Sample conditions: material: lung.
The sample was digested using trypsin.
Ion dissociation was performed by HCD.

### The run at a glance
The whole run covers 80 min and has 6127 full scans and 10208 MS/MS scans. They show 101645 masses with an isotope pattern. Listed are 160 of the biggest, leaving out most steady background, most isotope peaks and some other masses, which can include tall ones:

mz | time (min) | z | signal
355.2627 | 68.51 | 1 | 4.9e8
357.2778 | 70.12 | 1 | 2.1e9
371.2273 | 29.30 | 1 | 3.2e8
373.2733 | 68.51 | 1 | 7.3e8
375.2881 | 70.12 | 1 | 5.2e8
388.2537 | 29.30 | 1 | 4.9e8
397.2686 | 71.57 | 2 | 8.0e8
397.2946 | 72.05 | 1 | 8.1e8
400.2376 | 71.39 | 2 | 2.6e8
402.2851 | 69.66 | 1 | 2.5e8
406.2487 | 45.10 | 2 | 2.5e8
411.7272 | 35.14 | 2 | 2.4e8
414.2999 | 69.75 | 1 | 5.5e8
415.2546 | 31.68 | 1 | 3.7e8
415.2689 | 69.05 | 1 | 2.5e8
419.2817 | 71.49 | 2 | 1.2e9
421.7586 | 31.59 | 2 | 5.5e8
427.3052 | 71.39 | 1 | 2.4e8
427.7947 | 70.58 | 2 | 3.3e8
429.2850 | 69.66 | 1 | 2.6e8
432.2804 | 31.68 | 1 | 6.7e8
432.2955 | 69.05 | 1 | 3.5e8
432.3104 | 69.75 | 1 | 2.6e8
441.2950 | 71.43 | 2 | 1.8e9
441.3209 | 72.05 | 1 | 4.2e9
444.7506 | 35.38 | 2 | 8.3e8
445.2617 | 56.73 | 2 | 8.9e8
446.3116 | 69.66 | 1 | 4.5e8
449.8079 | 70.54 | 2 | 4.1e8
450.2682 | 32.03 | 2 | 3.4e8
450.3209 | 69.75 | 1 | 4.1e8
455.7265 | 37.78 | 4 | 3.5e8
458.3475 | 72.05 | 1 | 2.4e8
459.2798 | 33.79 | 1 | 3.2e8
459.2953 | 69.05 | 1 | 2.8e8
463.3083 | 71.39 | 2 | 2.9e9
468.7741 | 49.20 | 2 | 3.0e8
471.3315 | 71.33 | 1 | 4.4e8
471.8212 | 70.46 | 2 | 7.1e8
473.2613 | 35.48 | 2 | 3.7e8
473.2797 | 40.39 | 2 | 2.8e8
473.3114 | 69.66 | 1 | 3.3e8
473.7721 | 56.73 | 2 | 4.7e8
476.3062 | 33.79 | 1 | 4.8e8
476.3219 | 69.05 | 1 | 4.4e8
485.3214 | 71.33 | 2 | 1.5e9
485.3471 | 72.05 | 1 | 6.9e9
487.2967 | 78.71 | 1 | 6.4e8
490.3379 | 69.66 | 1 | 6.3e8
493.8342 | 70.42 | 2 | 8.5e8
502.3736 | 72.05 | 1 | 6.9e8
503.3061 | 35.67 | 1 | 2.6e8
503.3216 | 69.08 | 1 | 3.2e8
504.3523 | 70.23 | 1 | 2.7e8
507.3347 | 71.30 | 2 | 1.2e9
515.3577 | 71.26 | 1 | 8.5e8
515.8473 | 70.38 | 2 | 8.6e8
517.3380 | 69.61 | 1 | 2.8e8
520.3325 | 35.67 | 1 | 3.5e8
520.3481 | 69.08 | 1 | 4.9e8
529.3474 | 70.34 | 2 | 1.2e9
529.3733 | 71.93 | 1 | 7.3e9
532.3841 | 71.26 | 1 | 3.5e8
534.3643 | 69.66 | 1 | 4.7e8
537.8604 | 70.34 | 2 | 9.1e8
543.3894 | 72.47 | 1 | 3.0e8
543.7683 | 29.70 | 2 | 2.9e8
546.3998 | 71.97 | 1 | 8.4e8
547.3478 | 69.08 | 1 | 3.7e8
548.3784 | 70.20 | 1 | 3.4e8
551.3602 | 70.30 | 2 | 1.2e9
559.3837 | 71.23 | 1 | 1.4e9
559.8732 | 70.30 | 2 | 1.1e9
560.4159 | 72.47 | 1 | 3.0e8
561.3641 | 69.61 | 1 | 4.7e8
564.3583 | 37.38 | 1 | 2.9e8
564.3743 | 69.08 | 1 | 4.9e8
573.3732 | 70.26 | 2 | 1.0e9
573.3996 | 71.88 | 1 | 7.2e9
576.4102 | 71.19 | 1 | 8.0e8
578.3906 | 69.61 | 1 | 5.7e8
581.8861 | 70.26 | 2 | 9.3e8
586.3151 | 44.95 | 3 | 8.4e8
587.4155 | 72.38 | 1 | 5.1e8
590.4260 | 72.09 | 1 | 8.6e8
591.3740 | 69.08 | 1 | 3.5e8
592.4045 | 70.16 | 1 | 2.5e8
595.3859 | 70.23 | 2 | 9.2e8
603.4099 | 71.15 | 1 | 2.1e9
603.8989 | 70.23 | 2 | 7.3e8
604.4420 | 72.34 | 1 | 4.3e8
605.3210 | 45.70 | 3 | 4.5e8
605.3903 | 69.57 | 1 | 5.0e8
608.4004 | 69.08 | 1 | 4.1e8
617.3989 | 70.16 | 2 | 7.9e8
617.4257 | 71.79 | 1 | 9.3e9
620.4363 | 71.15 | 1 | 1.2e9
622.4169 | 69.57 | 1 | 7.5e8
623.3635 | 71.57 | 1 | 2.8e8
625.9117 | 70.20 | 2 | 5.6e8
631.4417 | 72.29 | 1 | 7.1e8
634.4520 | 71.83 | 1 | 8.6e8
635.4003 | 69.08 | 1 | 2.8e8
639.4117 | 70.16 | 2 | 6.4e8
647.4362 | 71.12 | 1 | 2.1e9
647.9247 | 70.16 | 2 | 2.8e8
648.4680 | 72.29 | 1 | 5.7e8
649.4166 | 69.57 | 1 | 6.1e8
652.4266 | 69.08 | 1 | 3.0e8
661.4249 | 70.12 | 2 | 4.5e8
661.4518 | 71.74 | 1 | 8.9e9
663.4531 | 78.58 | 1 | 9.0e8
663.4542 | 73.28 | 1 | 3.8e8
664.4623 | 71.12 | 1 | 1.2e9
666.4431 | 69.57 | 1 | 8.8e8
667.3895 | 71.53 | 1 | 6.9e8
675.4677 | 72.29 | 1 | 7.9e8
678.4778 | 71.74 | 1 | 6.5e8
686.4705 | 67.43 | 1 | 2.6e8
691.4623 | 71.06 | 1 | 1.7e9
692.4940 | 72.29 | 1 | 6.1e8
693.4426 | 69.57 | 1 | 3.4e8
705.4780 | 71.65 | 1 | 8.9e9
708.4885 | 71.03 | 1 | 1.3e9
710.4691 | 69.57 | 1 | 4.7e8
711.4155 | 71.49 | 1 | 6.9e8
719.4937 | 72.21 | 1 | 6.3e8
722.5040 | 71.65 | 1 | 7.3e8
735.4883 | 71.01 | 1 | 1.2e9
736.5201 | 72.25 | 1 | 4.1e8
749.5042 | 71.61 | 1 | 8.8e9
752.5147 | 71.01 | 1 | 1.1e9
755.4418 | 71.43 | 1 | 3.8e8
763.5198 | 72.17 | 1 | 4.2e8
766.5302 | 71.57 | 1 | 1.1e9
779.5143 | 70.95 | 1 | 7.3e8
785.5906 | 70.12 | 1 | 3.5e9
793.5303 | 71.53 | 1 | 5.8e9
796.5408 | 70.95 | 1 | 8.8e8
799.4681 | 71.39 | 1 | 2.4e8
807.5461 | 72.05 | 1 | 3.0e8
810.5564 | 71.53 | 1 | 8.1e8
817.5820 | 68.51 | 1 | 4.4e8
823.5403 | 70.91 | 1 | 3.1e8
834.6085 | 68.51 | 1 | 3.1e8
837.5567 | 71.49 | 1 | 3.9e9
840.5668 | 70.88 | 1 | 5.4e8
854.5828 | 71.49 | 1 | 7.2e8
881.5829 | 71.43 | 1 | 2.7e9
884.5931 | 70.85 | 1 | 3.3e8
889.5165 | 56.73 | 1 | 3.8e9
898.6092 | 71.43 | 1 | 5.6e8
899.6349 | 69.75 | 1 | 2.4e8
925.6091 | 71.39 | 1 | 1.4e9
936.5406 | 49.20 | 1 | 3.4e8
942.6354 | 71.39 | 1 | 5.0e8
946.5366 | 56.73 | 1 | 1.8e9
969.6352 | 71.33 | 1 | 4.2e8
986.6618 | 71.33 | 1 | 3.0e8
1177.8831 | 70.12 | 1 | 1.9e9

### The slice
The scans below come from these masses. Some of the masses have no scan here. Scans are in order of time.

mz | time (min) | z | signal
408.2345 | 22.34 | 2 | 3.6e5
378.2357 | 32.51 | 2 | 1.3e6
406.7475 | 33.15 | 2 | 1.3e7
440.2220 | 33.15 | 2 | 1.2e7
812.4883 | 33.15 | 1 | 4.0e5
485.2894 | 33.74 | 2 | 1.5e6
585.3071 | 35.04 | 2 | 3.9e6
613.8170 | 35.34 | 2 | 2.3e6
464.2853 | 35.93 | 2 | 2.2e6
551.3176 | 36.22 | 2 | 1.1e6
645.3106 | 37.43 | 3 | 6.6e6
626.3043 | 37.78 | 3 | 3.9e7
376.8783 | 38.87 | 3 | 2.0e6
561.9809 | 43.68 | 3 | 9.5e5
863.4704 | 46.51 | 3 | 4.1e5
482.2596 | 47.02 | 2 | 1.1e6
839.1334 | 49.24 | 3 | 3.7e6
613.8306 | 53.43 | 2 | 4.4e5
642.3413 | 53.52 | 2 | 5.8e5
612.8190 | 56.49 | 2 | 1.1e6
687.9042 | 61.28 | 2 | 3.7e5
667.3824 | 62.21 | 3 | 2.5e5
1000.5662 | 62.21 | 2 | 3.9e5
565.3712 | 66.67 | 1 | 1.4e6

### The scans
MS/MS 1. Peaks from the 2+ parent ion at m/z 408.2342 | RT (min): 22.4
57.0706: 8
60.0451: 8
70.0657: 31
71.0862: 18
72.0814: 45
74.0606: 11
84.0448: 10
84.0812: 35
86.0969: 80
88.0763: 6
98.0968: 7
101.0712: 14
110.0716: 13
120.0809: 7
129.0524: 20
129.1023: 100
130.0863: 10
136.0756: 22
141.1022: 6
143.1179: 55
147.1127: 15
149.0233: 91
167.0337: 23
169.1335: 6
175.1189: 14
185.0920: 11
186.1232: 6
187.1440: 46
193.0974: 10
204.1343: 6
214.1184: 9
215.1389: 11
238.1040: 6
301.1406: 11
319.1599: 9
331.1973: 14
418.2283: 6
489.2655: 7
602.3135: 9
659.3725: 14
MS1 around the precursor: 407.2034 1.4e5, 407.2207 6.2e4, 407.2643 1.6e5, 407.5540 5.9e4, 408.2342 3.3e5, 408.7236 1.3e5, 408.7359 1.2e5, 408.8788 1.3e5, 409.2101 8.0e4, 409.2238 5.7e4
Hits:
1) [Carbamidomethyl]-VGLASPSK | 0.70
Ion assignments: S immonium 60.0451, P immonium 70.0657, V immonium 72.0814, K-NH3 immonium 84.0812, L/I immonium 86.0969, a1 129.1023, y1-NH3 130.0863, y1 147.1127, internal SP 185.0920, a2 186.1232, b2 214.1184, y3 331.1973, y4 418.2283, y5 489.2655, y7 659.3725

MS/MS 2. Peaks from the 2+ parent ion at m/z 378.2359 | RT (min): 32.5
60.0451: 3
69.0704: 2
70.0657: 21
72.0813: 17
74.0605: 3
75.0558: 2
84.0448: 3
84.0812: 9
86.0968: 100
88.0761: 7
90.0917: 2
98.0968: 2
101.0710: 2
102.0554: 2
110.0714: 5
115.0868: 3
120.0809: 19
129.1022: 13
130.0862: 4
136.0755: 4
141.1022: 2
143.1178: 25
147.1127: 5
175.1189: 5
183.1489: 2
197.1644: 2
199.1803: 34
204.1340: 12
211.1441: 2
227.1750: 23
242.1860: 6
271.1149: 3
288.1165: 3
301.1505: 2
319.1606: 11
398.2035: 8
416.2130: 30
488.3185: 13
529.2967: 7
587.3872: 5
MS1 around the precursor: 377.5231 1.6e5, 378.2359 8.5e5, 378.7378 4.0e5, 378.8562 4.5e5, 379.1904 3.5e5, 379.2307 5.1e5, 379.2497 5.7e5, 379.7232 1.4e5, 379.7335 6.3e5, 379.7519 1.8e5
Hits:
1) LLIPDGK | 0.98
Ion assignments: P immonium 70.0657, K-NH3 immonium 84.0812, L/I immonium 86.0968, y1-H2O 129.1022, y1-NH3 130.0862, y1 147.1127, internal IP-CO 183.1489, a2 199.1803, y2 204.1340, internal IP 211.1441, b2 227.1750, y3-H2O 301.1505, y3 319.1606, y4-H2O 398.2035, y4 416.2130, y5 529.2967

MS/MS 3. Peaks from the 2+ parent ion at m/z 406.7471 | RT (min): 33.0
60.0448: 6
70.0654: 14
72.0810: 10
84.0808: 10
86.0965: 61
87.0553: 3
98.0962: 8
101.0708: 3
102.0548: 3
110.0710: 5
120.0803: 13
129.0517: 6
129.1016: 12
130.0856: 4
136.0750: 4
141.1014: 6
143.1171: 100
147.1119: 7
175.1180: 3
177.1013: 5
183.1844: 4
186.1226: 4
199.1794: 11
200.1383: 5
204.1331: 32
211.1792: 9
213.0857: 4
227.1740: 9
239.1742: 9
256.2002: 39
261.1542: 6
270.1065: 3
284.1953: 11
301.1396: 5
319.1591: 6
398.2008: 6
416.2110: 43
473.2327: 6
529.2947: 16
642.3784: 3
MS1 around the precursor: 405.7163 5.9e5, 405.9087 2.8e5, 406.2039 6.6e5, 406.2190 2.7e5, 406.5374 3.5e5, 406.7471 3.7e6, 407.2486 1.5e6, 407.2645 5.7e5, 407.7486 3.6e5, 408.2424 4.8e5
Relative to scan 2, this peptide measures about 57.02 Da heavier. The peaks in common include scan 2's y1, y2, y3, y4 and y5. Shifted by that mass: scan 2's b2 to 284.1953.
Hits:
1) [Carbamidomethyl]-LLIPDGK | 0.90
Ion assignments: P immonium 70.0654, K-NH3 immonium 84.0808, L/I immonium 86.0965, y1-H2O 129.1016, y1-NH3 130.0856, a1 143.1171, y1 147.1119, y2-H2O 186.1226, internal LI-CO 199.1794, y2 204.1331, internal PD 213.0857, internal LI 227.1740, a2 256.2002, internal PDG 270.1065, b2 284.1953, y3 319.1591, y4-H2O 398.2008, y4 416.2110, y5 529.2947, y6 642.3784

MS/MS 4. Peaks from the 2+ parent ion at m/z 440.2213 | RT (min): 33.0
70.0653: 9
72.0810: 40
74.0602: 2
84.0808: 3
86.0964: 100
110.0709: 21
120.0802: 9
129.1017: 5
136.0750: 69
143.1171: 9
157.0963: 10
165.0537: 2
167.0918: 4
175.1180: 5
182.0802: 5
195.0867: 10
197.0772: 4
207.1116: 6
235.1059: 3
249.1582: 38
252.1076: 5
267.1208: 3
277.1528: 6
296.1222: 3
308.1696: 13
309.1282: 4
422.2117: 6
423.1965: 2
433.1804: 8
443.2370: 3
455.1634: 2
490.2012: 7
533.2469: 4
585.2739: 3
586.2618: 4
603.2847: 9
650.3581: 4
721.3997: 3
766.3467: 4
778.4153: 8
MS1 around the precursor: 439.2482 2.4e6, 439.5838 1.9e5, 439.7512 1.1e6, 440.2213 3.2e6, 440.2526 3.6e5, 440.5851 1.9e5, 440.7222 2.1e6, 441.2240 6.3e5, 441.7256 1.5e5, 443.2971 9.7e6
Hits:
1) LYLGHNY | 0.95
Ion assignments: L/I immonium 86.0964, H immonium 110.0709, Y immonium 136.0750, internal GH-CO 167.0918, y1 182.0802, internal GH 195.0867, a2 249.1582, internal HN 252.1076, b2 277.1528, y2 296.1222, internal LGH 308.1696, internal GHN 309.1282, internal LGHN 422.2117, y3 433.1804, y4 490.2012, y5-NH3 586.2618, y5 603.2847, y6 766.3467

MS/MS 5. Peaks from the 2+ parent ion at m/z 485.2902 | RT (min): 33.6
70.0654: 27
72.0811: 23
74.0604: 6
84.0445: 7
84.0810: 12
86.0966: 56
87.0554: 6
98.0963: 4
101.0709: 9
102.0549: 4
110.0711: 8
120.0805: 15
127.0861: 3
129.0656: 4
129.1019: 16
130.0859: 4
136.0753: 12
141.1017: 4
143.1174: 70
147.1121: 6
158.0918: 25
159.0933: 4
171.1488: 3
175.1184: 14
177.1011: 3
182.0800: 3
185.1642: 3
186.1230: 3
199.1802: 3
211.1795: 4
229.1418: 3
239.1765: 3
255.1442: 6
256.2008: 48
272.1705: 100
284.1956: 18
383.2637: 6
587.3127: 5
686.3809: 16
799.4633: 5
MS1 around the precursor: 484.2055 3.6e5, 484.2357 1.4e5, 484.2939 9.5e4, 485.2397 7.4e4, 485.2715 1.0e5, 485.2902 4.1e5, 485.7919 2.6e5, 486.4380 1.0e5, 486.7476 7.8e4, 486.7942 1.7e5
Hits:
1) [Carbamidomethyl]-LLVVTDPR | 0.90
Ion assignments: P immonium 70.0654, V immonium 72.0811, T immonium 74.0604, L/I immonium 86.0966, a1 143.1174, y1-NH3 158.0918, y1-NH3 isotope 159.0933, y1 175.1184, y2-NH3 255.1442, a2 256.2008, y2 272.1705, b2 284.1956, b3 383.2637, y5 587.3127, y6 686.3809, y7 799.4633

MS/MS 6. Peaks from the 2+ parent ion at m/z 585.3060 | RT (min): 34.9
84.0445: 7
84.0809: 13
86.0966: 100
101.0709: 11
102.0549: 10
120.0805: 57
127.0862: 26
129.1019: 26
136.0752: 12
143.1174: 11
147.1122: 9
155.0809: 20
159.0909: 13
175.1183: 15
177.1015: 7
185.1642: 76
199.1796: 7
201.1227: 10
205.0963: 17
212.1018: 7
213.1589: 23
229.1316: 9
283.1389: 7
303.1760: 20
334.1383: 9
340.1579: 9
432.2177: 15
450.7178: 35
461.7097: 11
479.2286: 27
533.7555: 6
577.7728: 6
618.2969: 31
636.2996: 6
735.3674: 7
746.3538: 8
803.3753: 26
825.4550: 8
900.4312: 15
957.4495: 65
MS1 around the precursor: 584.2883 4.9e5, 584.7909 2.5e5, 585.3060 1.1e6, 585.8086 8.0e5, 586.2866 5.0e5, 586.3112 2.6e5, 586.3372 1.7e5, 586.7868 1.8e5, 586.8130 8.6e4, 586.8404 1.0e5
Hits:
1) LVGPGQWEGAR | 0.99
Ion assignments: E-H2O immonium 84.0445, L/I immonium 86.0966, Q immonium 101.0709, E immonium 102.0549, internal GP-CO 127.0862, internal GP 155.0809, W immonium 159.0909, y1 175.1183, a2 185.1642, internal GPG 212.1018, b2 213.1589, y2-NH3 229.1316, internal PGQ 283.1389, y3 303.1760, internal GPGQ 340.1579, y4 432.2177, y8++ 450.7178, y9++ 479.2286, y5 618.2969, y6 746.3538, y7 803.3753, y8 900.4312, y9 957.4495

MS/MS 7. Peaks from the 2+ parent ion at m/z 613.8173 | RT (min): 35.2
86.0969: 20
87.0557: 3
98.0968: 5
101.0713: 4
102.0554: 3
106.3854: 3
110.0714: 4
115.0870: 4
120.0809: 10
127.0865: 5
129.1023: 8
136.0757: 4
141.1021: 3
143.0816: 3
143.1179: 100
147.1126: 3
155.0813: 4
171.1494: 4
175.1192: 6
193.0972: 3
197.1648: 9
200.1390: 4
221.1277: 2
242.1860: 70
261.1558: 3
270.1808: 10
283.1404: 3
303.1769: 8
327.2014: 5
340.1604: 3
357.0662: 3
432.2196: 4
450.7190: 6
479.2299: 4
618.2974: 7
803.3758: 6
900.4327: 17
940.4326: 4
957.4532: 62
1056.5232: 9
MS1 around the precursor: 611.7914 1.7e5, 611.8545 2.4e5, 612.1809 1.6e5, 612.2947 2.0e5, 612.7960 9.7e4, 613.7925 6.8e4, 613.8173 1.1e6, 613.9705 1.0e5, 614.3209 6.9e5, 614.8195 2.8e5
Compared with scan 6, this peptide measures about 57.02 Da heavier. The peaks in common include scan 6's y3, y4, y5, y7, y8, y8++, y9 and y9++. Shifted by that mass: scan 6's b2 to 270.1808.
Hits:
1) [Carbamidomethyl]-LVGPGQWEGAR | 0.85
Ion assignments: L/I immonium 86.0969, Q immonium 101.0713, E immonium 102.0554, internal GP-CO 127.0865, a1 143.1179, internal GP 155.0813, y1 175.1192, a2 242.1860, b2 270.1808, internal PGQ 283.1404, y3 303.1769, b3 327.2014, internal GPGQ 340.1604, y4 432.2196, y8++ 450.7190, y9++ 479.2299, y5 618.2974, y7 803.3758, y8 900.4327, y9-NH3 940.4326, y9 957.4532, y10 1056.5232

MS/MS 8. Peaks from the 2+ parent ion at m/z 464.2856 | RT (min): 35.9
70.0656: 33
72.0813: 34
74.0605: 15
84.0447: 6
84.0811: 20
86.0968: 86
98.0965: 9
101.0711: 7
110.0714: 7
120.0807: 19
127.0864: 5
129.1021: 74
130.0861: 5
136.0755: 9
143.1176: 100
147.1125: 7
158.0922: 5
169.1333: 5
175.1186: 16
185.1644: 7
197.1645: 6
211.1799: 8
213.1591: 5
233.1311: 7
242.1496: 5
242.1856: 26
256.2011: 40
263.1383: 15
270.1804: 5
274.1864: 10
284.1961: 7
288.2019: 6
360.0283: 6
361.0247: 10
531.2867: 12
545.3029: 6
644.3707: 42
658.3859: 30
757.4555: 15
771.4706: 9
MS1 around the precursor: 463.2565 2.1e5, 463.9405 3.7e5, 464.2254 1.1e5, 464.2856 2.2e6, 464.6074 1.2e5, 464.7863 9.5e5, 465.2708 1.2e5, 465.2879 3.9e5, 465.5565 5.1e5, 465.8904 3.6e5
Hits:
1) LVALGAEVR | 0.98
Ion assignments: V immonium 72.0813, E-H2O immonium 84.0447, L/I immonium 86.0968, y1-NH3 158.0922, y1 175.1186, a2 185.1644, b2 213.1591, internal ALG 242.1496, a3 256.2011, y2 274.1864, b3 284.1961, y5 531.2867, y6 644.3707

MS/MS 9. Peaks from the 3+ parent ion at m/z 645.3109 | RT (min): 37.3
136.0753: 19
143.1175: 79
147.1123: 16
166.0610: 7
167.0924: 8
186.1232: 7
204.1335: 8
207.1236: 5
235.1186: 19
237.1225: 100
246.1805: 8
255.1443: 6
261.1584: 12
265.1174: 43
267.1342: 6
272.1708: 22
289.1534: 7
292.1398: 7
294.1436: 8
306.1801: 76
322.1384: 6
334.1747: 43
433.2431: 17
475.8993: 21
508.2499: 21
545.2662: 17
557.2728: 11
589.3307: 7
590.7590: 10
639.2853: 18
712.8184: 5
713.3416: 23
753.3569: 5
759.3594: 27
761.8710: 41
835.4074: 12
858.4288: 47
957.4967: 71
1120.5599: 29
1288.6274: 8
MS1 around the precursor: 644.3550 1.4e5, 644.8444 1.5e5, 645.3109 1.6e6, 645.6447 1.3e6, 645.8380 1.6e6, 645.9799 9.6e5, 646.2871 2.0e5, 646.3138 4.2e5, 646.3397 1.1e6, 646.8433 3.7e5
Hits:
1) TYFPHFDVSH[Carbamidomethyl]GSAQVKG | 0.30
Ion assignments: Y immonium 136.0753, y2-H2O 186.1232, y2 204.1335, a2 237.1225, b2 265.1174, y14+++ 508.2499, y15+++ 557.2728, y6 589.3307, y13++ 713.3416, y14-NH3++ 753.3569, y14++ 761.8710, y15++ 835.4074, y12 1288.6274

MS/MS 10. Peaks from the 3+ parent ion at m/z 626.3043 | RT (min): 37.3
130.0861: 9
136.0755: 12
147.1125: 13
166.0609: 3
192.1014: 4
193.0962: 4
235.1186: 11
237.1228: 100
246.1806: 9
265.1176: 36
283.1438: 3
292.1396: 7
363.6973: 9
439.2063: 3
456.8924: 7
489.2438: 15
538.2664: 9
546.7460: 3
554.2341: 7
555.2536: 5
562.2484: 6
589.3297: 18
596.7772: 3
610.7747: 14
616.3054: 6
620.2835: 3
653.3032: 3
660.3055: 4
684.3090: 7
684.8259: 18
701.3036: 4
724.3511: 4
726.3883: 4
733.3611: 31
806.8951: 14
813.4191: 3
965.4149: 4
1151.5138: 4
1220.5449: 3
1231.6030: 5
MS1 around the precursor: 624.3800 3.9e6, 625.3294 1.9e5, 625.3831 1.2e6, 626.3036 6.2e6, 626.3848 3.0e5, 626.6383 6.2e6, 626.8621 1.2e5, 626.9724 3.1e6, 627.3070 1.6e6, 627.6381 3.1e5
Hits:
1) TYFPHFDVSHGSAQVKG | 0.55
2) TYFPHFDVSGHSAQVKG | 0.35
Ion assignments for the first candidate: Y immonium 136.0755, internal PH 235.1186, a2 237.1228, b2 265.1176, y14+++ 489.2438, y15+++ 538.2664, y6 589.3297, y12++ 616.3054, y14-H2O++ 724.3511, y14++ 733.3611, y15++ 806.8951, y12 1231.6030

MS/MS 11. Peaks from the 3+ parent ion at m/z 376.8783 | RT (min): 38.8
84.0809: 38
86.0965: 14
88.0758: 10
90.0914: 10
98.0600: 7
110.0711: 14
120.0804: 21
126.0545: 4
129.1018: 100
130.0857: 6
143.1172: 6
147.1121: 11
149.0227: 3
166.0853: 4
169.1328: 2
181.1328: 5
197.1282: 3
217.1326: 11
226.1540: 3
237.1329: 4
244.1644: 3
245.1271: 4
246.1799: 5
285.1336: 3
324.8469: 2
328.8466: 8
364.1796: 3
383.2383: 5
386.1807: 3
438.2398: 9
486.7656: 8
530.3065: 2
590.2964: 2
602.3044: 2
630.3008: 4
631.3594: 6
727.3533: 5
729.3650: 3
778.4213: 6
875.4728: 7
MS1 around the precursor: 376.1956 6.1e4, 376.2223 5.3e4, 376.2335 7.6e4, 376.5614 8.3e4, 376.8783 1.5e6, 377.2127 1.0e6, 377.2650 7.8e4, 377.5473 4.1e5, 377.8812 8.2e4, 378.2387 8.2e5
Hits:
1) [Carbamidomethyl]-VPPFTFHVK | 0.90
Ion assignments: K-NH3 immonium 84.0809, H immonium 110.0711, F immonium 120.0804, a1 129.1018, y1-NH3 130.0857, y1 147.1121, internal PF-CO 217.1326, a2 226.1540, internal HV 237.1329, internal PF 245.1271, y2 246.1799, internal FH 285.1336, y8+++ 324.8469, y3 383.2383, internal TFH 386.1807, y7++ 438.2398, y8++ 486.7656, y4 530.3065, internal PPFTF 590.2964, internal PFTFH 630.3008, y5 631.3594, internal PPFTFH 727.3533, internal PFTFHV 729.3650, y6 778.4213, y7 875.4728

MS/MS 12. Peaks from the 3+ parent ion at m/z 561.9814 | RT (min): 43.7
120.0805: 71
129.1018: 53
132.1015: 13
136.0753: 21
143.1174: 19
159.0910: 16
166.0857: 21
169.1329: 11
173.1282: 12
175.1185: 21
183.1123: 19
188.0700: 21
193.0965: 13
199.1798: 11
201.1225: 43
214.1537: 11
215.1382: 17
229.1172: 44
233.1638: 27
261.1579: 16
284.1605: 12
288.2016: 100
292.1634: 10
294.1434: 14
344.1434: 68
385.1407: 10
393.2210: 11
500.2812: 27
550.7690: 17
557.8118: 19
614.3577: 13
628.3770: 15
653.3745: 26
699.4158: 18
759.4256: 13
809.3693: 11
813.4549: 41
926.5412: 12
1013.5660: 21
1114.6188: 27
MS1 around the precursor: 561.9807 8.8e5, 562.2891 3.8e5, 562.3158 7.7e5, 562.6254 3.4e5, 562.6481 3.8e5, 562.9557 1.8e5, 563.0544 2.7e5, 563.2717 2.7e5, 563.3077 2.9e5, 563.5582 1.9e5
Hits:
1) IDDLLTSINAKPDLR | 0.99
Ion assignments: y1 175.1185, a2 201.1225, internal LT 215.1382, b2 229.1172, y2 288.2016, b3 344.1434, y4 500.2812, y10++ 557.8118, y11++ 614.3577, y5 628.3770, y6 699.4158, y7 813.4549, y8 926.5412, y9 1013.5660, y10 1114.6188

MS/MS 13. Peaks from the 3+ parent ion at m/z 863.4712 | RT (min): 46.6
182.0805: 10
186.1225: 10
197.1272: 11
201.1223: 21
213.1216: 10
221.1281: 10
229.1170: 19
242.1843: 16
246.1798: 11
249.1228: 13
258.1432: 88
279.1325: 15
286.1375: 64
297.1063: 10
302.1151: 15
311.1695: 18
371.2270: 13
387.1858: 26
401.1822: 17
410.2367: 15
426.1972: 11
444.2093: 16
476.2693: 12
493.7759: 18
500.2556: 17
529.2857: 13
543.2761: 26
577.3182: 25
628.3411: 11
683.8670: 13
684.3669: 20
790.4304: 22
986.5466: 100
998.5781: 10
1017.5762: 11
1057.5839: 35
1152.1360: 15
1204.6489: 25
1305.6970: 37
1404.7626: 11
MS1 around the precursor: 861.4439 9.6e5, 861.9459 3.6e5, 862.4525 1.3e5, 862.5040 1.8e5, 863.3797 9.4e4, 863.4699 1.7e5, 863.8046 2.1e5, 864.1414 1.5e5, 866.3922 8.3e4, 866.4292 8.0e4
Hits:
1) [Carbamidomethyl]-VETGVLKPGM[Oxidation]VVTFAPVNVTTEVK | 0.50
2) [Carbamidomethyl]-VETGVLKP[Oxidation]GMVVTFAPVNVTTEVK | 0.25
Ion assignments for the first candidate: internal PV 197.1272, internal VT 201.1223, internal TF-CO 221.1281, internal EV 229.1170, internal LK 242.1843, y2 246.1798, internal TF 249.1228, a2 258.1432, b2 286.1375, internal PGM[Oxidation] 302.1151, internal PVN 311.1695, internal TGVL 371.2270, b3 387.1858, internal PGM[Oxidation]V 401.1822, internal PVNV 410.2367, b4-H2O 426.1972, b4 444.2093, y4 476.2693, y9++ 493.7759, b5 543.2761, y5 577.3182, b13-H2O++ 683.8670, b13-NH3++ 684.3669, y7 790.4304, y9 986.5466, y10 1057.5839, y22++ 1152.1360, y11 1204.6489, y12 1305.6970, y13 1404.7626

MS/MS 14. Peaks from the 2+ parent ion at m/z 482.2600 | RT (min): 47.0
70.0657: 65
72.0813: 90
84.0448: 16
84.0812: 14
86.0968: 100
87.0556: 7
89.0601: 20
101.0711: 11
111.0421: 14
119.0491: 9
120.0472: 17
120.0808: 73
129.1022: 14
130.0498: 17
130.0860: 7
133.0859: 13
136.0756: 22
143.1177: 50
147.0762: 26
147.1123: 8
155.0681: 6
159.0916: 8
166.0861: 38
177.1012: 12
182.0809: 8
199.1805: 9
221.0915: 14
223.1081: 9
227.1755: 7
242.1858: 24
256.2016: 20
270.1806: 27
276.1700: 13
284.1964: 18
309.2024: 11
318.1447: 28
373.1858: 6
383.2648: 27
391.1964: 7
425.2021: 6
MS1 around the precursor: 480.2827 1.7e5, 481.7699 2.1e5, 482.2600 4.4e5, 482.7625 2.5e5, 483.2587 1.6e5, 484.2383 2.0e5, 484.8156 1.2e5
Hits: not identified

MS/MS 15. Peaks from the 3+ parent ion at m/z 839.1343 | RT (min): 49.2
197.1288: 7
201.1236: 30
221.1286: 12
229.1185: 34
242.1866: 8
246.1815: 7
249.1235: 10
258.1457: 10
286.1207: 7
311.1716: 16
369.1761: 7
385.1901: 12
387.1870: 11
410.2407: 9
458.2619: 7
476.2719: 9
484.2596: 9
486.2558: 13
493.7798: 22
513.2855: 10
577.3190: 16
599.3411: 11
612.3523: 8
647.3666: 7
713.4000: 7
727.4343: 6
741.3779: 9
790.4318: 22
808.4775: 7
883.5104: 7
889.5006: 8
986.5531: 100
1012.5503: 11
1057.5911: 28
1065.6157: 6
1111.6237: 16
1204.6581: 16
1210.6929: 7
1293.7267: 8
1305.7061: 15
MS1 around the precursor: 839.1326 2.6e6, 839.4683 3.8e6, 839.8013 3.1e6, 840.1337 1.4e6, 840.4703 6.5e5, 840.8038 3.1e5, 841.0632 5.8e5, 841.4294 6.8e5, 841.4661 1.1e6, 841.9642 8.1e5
Hits:
1) VETGVLKPGMVVTFAPVNVTTEVK | 0.99
Ion assignments: internal PV 197.1288, a2 201.1236, internal TF-CO 221.1286, b2 229.1185, internal LK 242.1866, y2 246.1815, internal TF 249.1235, internal TGV 258.1457, internal PGM 286.1207, internal PVN 311.1716, b4-H2O 369.1761, internal PGMV 385.1901, b4 387.1870, internal PVNV 410.2407, y4-H2O 458.2619, y4 476.2719, internal PGMVV 484.2596, b5 486.2558, y9++ 493.7798, y5 577.3190, b6 599.3411, b13-H2O++ 647.3666, b7 727.4343, y7 790.4318, y8 889.5006, y9 986.5531, b10 1012.5503, y10 1057.5911, b11 1111.6237, y11 1204.6581, b12 1210.6929, b13-H2O 1293.7267, y12 1305.7061

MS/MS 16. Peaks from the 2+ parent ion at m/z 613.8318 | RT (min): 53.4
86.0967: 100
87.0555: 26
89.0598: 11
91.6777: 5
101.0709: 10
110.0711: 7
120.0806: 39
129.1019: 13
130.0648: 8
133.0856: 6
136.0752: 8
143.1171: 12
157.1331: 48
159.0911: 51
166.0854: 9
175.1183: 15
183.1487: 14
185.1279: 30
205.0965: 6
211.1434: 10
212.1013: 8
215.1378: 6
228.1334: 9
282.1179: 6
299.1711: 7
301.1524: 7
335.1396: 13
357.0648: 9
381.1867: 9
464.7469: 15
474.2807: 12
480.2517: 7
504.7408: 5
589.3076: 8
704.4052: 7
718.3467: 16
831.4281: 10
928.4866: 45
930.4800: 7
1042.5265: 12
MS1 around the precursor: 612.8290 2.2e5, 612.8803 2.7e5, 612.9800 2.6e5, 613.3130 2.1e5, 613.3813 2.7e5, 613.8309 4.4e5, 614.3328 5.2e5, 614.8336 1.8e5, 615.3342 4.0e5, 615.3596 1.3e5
Hits:
1) ALNPLEDWLR | 0.99
Ion assignments: L/I immonium 86.0967, N immonium 87.0555, a2 157.1331, W immonium 159.0911, y1 175.1183, internal PL-CO 183.1487, b2 185.1279, internal PL 211.1434, internal NP 212.1013, internal LN 228.1334, b3 299.1711, y7++ 464.7469, y3 474.2807, y4 589.3076, y5 718.3467, y6 831.4281, y7 928.4866, y8 1042.5265

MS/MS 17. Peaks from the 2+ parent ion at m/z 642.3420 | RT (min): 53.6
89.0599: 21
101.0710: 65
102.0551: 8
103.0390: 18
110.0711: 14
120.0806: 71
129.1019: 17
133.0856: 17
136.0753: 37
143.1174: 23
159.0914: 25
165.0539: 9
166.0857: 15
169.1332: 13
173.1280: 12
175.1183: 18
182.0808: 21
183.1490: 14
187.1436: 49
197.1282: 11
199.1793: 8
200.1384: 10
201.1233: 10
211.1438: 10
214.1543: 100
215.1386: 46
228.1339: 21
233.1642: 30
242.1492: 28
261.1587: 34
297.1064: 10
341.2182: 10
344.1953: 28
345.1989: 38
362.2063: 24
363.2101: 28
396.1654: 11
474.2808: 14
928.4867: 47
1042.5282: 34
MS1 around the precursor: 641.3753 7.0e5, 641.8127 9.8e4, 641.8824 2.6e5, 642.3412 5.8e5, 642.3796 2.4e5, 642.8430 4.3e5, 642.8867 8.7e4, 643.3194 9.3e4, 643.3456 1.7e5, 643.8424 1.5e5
Hits:
1) [Carbamidomethyl]-ALNPLEDWLR | 0.35
Ion assignments: a1 101.0710, E immonium 102.0551, W immonium 159.0914, y1 175.1183, a2 214.1543, b2 242.1492, y3 474.2808, y7 928.4867, y8 1042.5282

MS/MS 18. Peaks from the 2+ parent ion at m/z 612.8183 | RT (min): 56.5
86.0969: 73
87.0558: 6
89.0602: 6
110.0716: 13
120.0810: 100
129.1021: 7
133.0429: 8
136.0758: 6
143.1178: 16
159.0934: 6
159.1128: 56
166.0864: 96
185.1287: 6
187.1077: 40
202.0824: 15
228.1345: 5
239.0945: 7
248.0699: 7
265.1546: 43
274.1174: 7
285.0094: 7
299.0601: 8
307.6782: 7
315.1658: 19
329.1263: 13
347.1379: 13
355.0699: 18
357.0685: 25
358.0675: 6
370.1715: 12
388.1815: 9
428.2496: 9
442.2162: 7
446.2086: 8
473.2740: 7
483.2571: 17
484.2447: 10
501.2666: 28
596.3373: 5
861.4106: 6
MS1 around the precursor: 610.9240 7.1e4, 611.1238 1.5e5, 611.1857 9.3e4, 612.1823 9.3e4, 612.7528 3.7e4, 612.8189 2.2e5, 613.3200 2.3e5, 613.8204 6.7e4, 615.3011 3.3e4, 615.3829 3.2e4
Hits:
1) SVSNIIC[Carbamidomethyl]SVVF | 0.99
Ion assignments: L/I immonium 86.0969, N immonium 87.0558, F immonium 120.0810, C(cam) immonium 133.0429, a2 159.1128, y1 166.0864, b2 187.1077, internal SN 202.0824, internal NI 228.1345, internal C[Carbamidomethyl]S 248.0699, y2 265.1546, internal SNI 315.1658, internal C[Carbamidomethyl]SV-H2O 329.1263, internal C[Carbamidomethyl]SV 347.1379, b4-H2O 370.1715, b4 388.1815, internal SNII 428.2496, internal C[Carbamidomethyl]SVV 446.2086, a5 473.2740, b5-H2O 483.2571, b5-NH3 484.2447, b5 501.2666, b6-H2O 596.3373, b8 861.4106

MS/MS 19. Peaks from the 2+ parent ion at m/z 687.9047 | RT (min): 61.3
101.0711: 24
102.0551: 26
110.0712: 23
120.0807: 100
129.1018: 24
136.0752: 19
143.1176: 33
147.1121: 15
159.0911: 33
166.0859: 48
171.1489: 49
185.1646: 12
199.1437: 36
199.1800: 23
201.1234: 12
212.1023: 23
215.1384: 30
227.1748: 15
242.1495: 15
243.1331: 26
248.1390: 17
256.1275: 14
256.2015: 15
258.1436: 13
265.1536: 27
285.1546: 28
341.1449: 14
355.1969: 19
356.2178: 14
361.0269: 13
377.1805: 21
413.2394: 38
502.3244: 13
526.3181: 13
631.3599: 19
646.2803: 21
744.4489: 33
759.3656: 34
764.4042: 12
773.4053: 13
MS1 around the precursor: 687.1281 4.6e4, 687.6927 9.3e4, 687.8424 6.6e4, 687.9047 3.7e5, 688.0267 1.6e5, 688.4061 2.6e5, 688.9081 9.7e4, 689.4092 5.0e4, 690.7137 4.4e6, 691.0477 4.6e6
Hits:
1) VVSSVLQLGNIVF | 0.55
Ion assignments: Q immonium 101.0711, F immonium 120.0807, y1 166.0859, a2 171.1489, b2 199.1437, y2 265.1536, internal LGN 285.1546, b4-H2O 355.1969, y7-NH3 773.4053

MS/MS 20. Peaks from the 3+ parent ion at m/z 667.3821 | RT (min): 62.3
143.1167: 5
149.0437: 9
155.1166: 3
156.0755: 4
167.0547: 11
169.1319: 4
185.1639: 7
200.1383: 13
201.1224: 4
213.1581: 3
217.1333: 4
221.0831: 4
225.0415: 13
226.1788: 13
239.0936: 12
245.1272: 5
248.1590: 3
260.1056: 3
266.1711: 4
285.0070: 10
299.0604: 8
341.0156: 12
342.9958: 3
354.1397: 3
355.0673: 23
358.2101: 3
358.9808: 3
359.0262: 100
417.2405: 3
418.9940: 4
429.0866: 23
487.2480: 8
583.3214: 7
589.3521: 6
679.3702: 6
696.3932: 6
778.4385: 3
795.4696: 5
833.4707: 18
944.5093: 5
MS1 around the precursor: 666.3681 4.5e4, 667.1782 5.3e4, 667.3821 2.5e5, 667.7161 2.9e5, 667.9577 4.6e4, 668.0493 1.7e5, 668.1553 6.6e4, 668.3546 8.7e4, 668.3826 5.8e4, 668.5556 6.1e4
Hits:
1) LVNNAALVIMQPFLEVTK | 0.90
Ion assignments: a2 185.1639, b2 213.1581, y2 248.1590, y7++ 417.2405, b6 583.3214, y5 589.3521, b7-NH3 679.3702, b7 696.3932, b8-NH3 778.4385, b8 795.4696, y7 833.4707, y8-NH3 944.5093

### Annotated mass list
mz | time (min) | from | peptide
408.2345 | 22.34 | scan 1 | [Carbamidomethyl]-VGLASPSK (uncertain)
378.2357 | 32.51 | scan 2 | LLIPDGK
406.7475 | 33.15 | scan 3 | [Carbamidomethyl]-LLIPDGK
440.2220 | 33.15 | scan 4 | LYLGHNY
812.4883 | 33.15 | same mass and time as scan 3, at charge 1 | [Carbamidomethyl]-LLIPDGK
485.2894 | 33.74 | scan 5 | [Carbamidomethyl]-LLVVTDPR
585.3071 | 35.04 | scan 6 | LVGPGQWEGAR
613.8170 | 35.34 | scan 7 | [Carbamidomethyl]-LVGPGQWEGAR
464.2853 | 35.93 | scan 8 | LVALGAEVR
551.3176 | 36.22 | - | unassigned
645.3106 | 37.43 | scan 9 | TYFPHFDVSH[Carbamidomethyl]GSAQVKG (only a guess)
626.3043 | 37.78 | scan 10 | TYFPHFDVSHGSAQVKG (uncertain)
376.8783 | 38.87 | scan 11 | [Carbamidomethyl]-VPPFTFHVK
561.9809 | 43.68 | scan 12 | IDDLLTSINAKPDLR
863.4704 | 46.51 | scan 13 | [Carbamidomethyl]-VETGVLKPGM[Oxidation]VVTFAPVNVTTEVK (only a guess)
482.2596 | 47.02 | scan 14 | unassigned
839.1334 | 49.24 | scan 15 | VETGVLKPGMVVTFAPVNVTTEVK
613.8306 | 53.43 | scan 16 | ALNPLEDWLR
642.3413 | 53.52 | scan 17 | [Carbamidomethyl]-ALNPLEDWLR (only a guess)
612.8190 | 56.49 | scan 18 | SVSNIIC[Carbamidomethyl]SVVF
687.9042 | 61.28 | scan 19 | VVSSVLQLGNIVF (uncertain)
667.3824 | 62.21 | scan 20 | LVNNAALVIMQPFLEVTK
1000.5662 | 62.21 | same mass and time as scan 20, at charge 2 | LVNNAALVIMQPFLEVTK
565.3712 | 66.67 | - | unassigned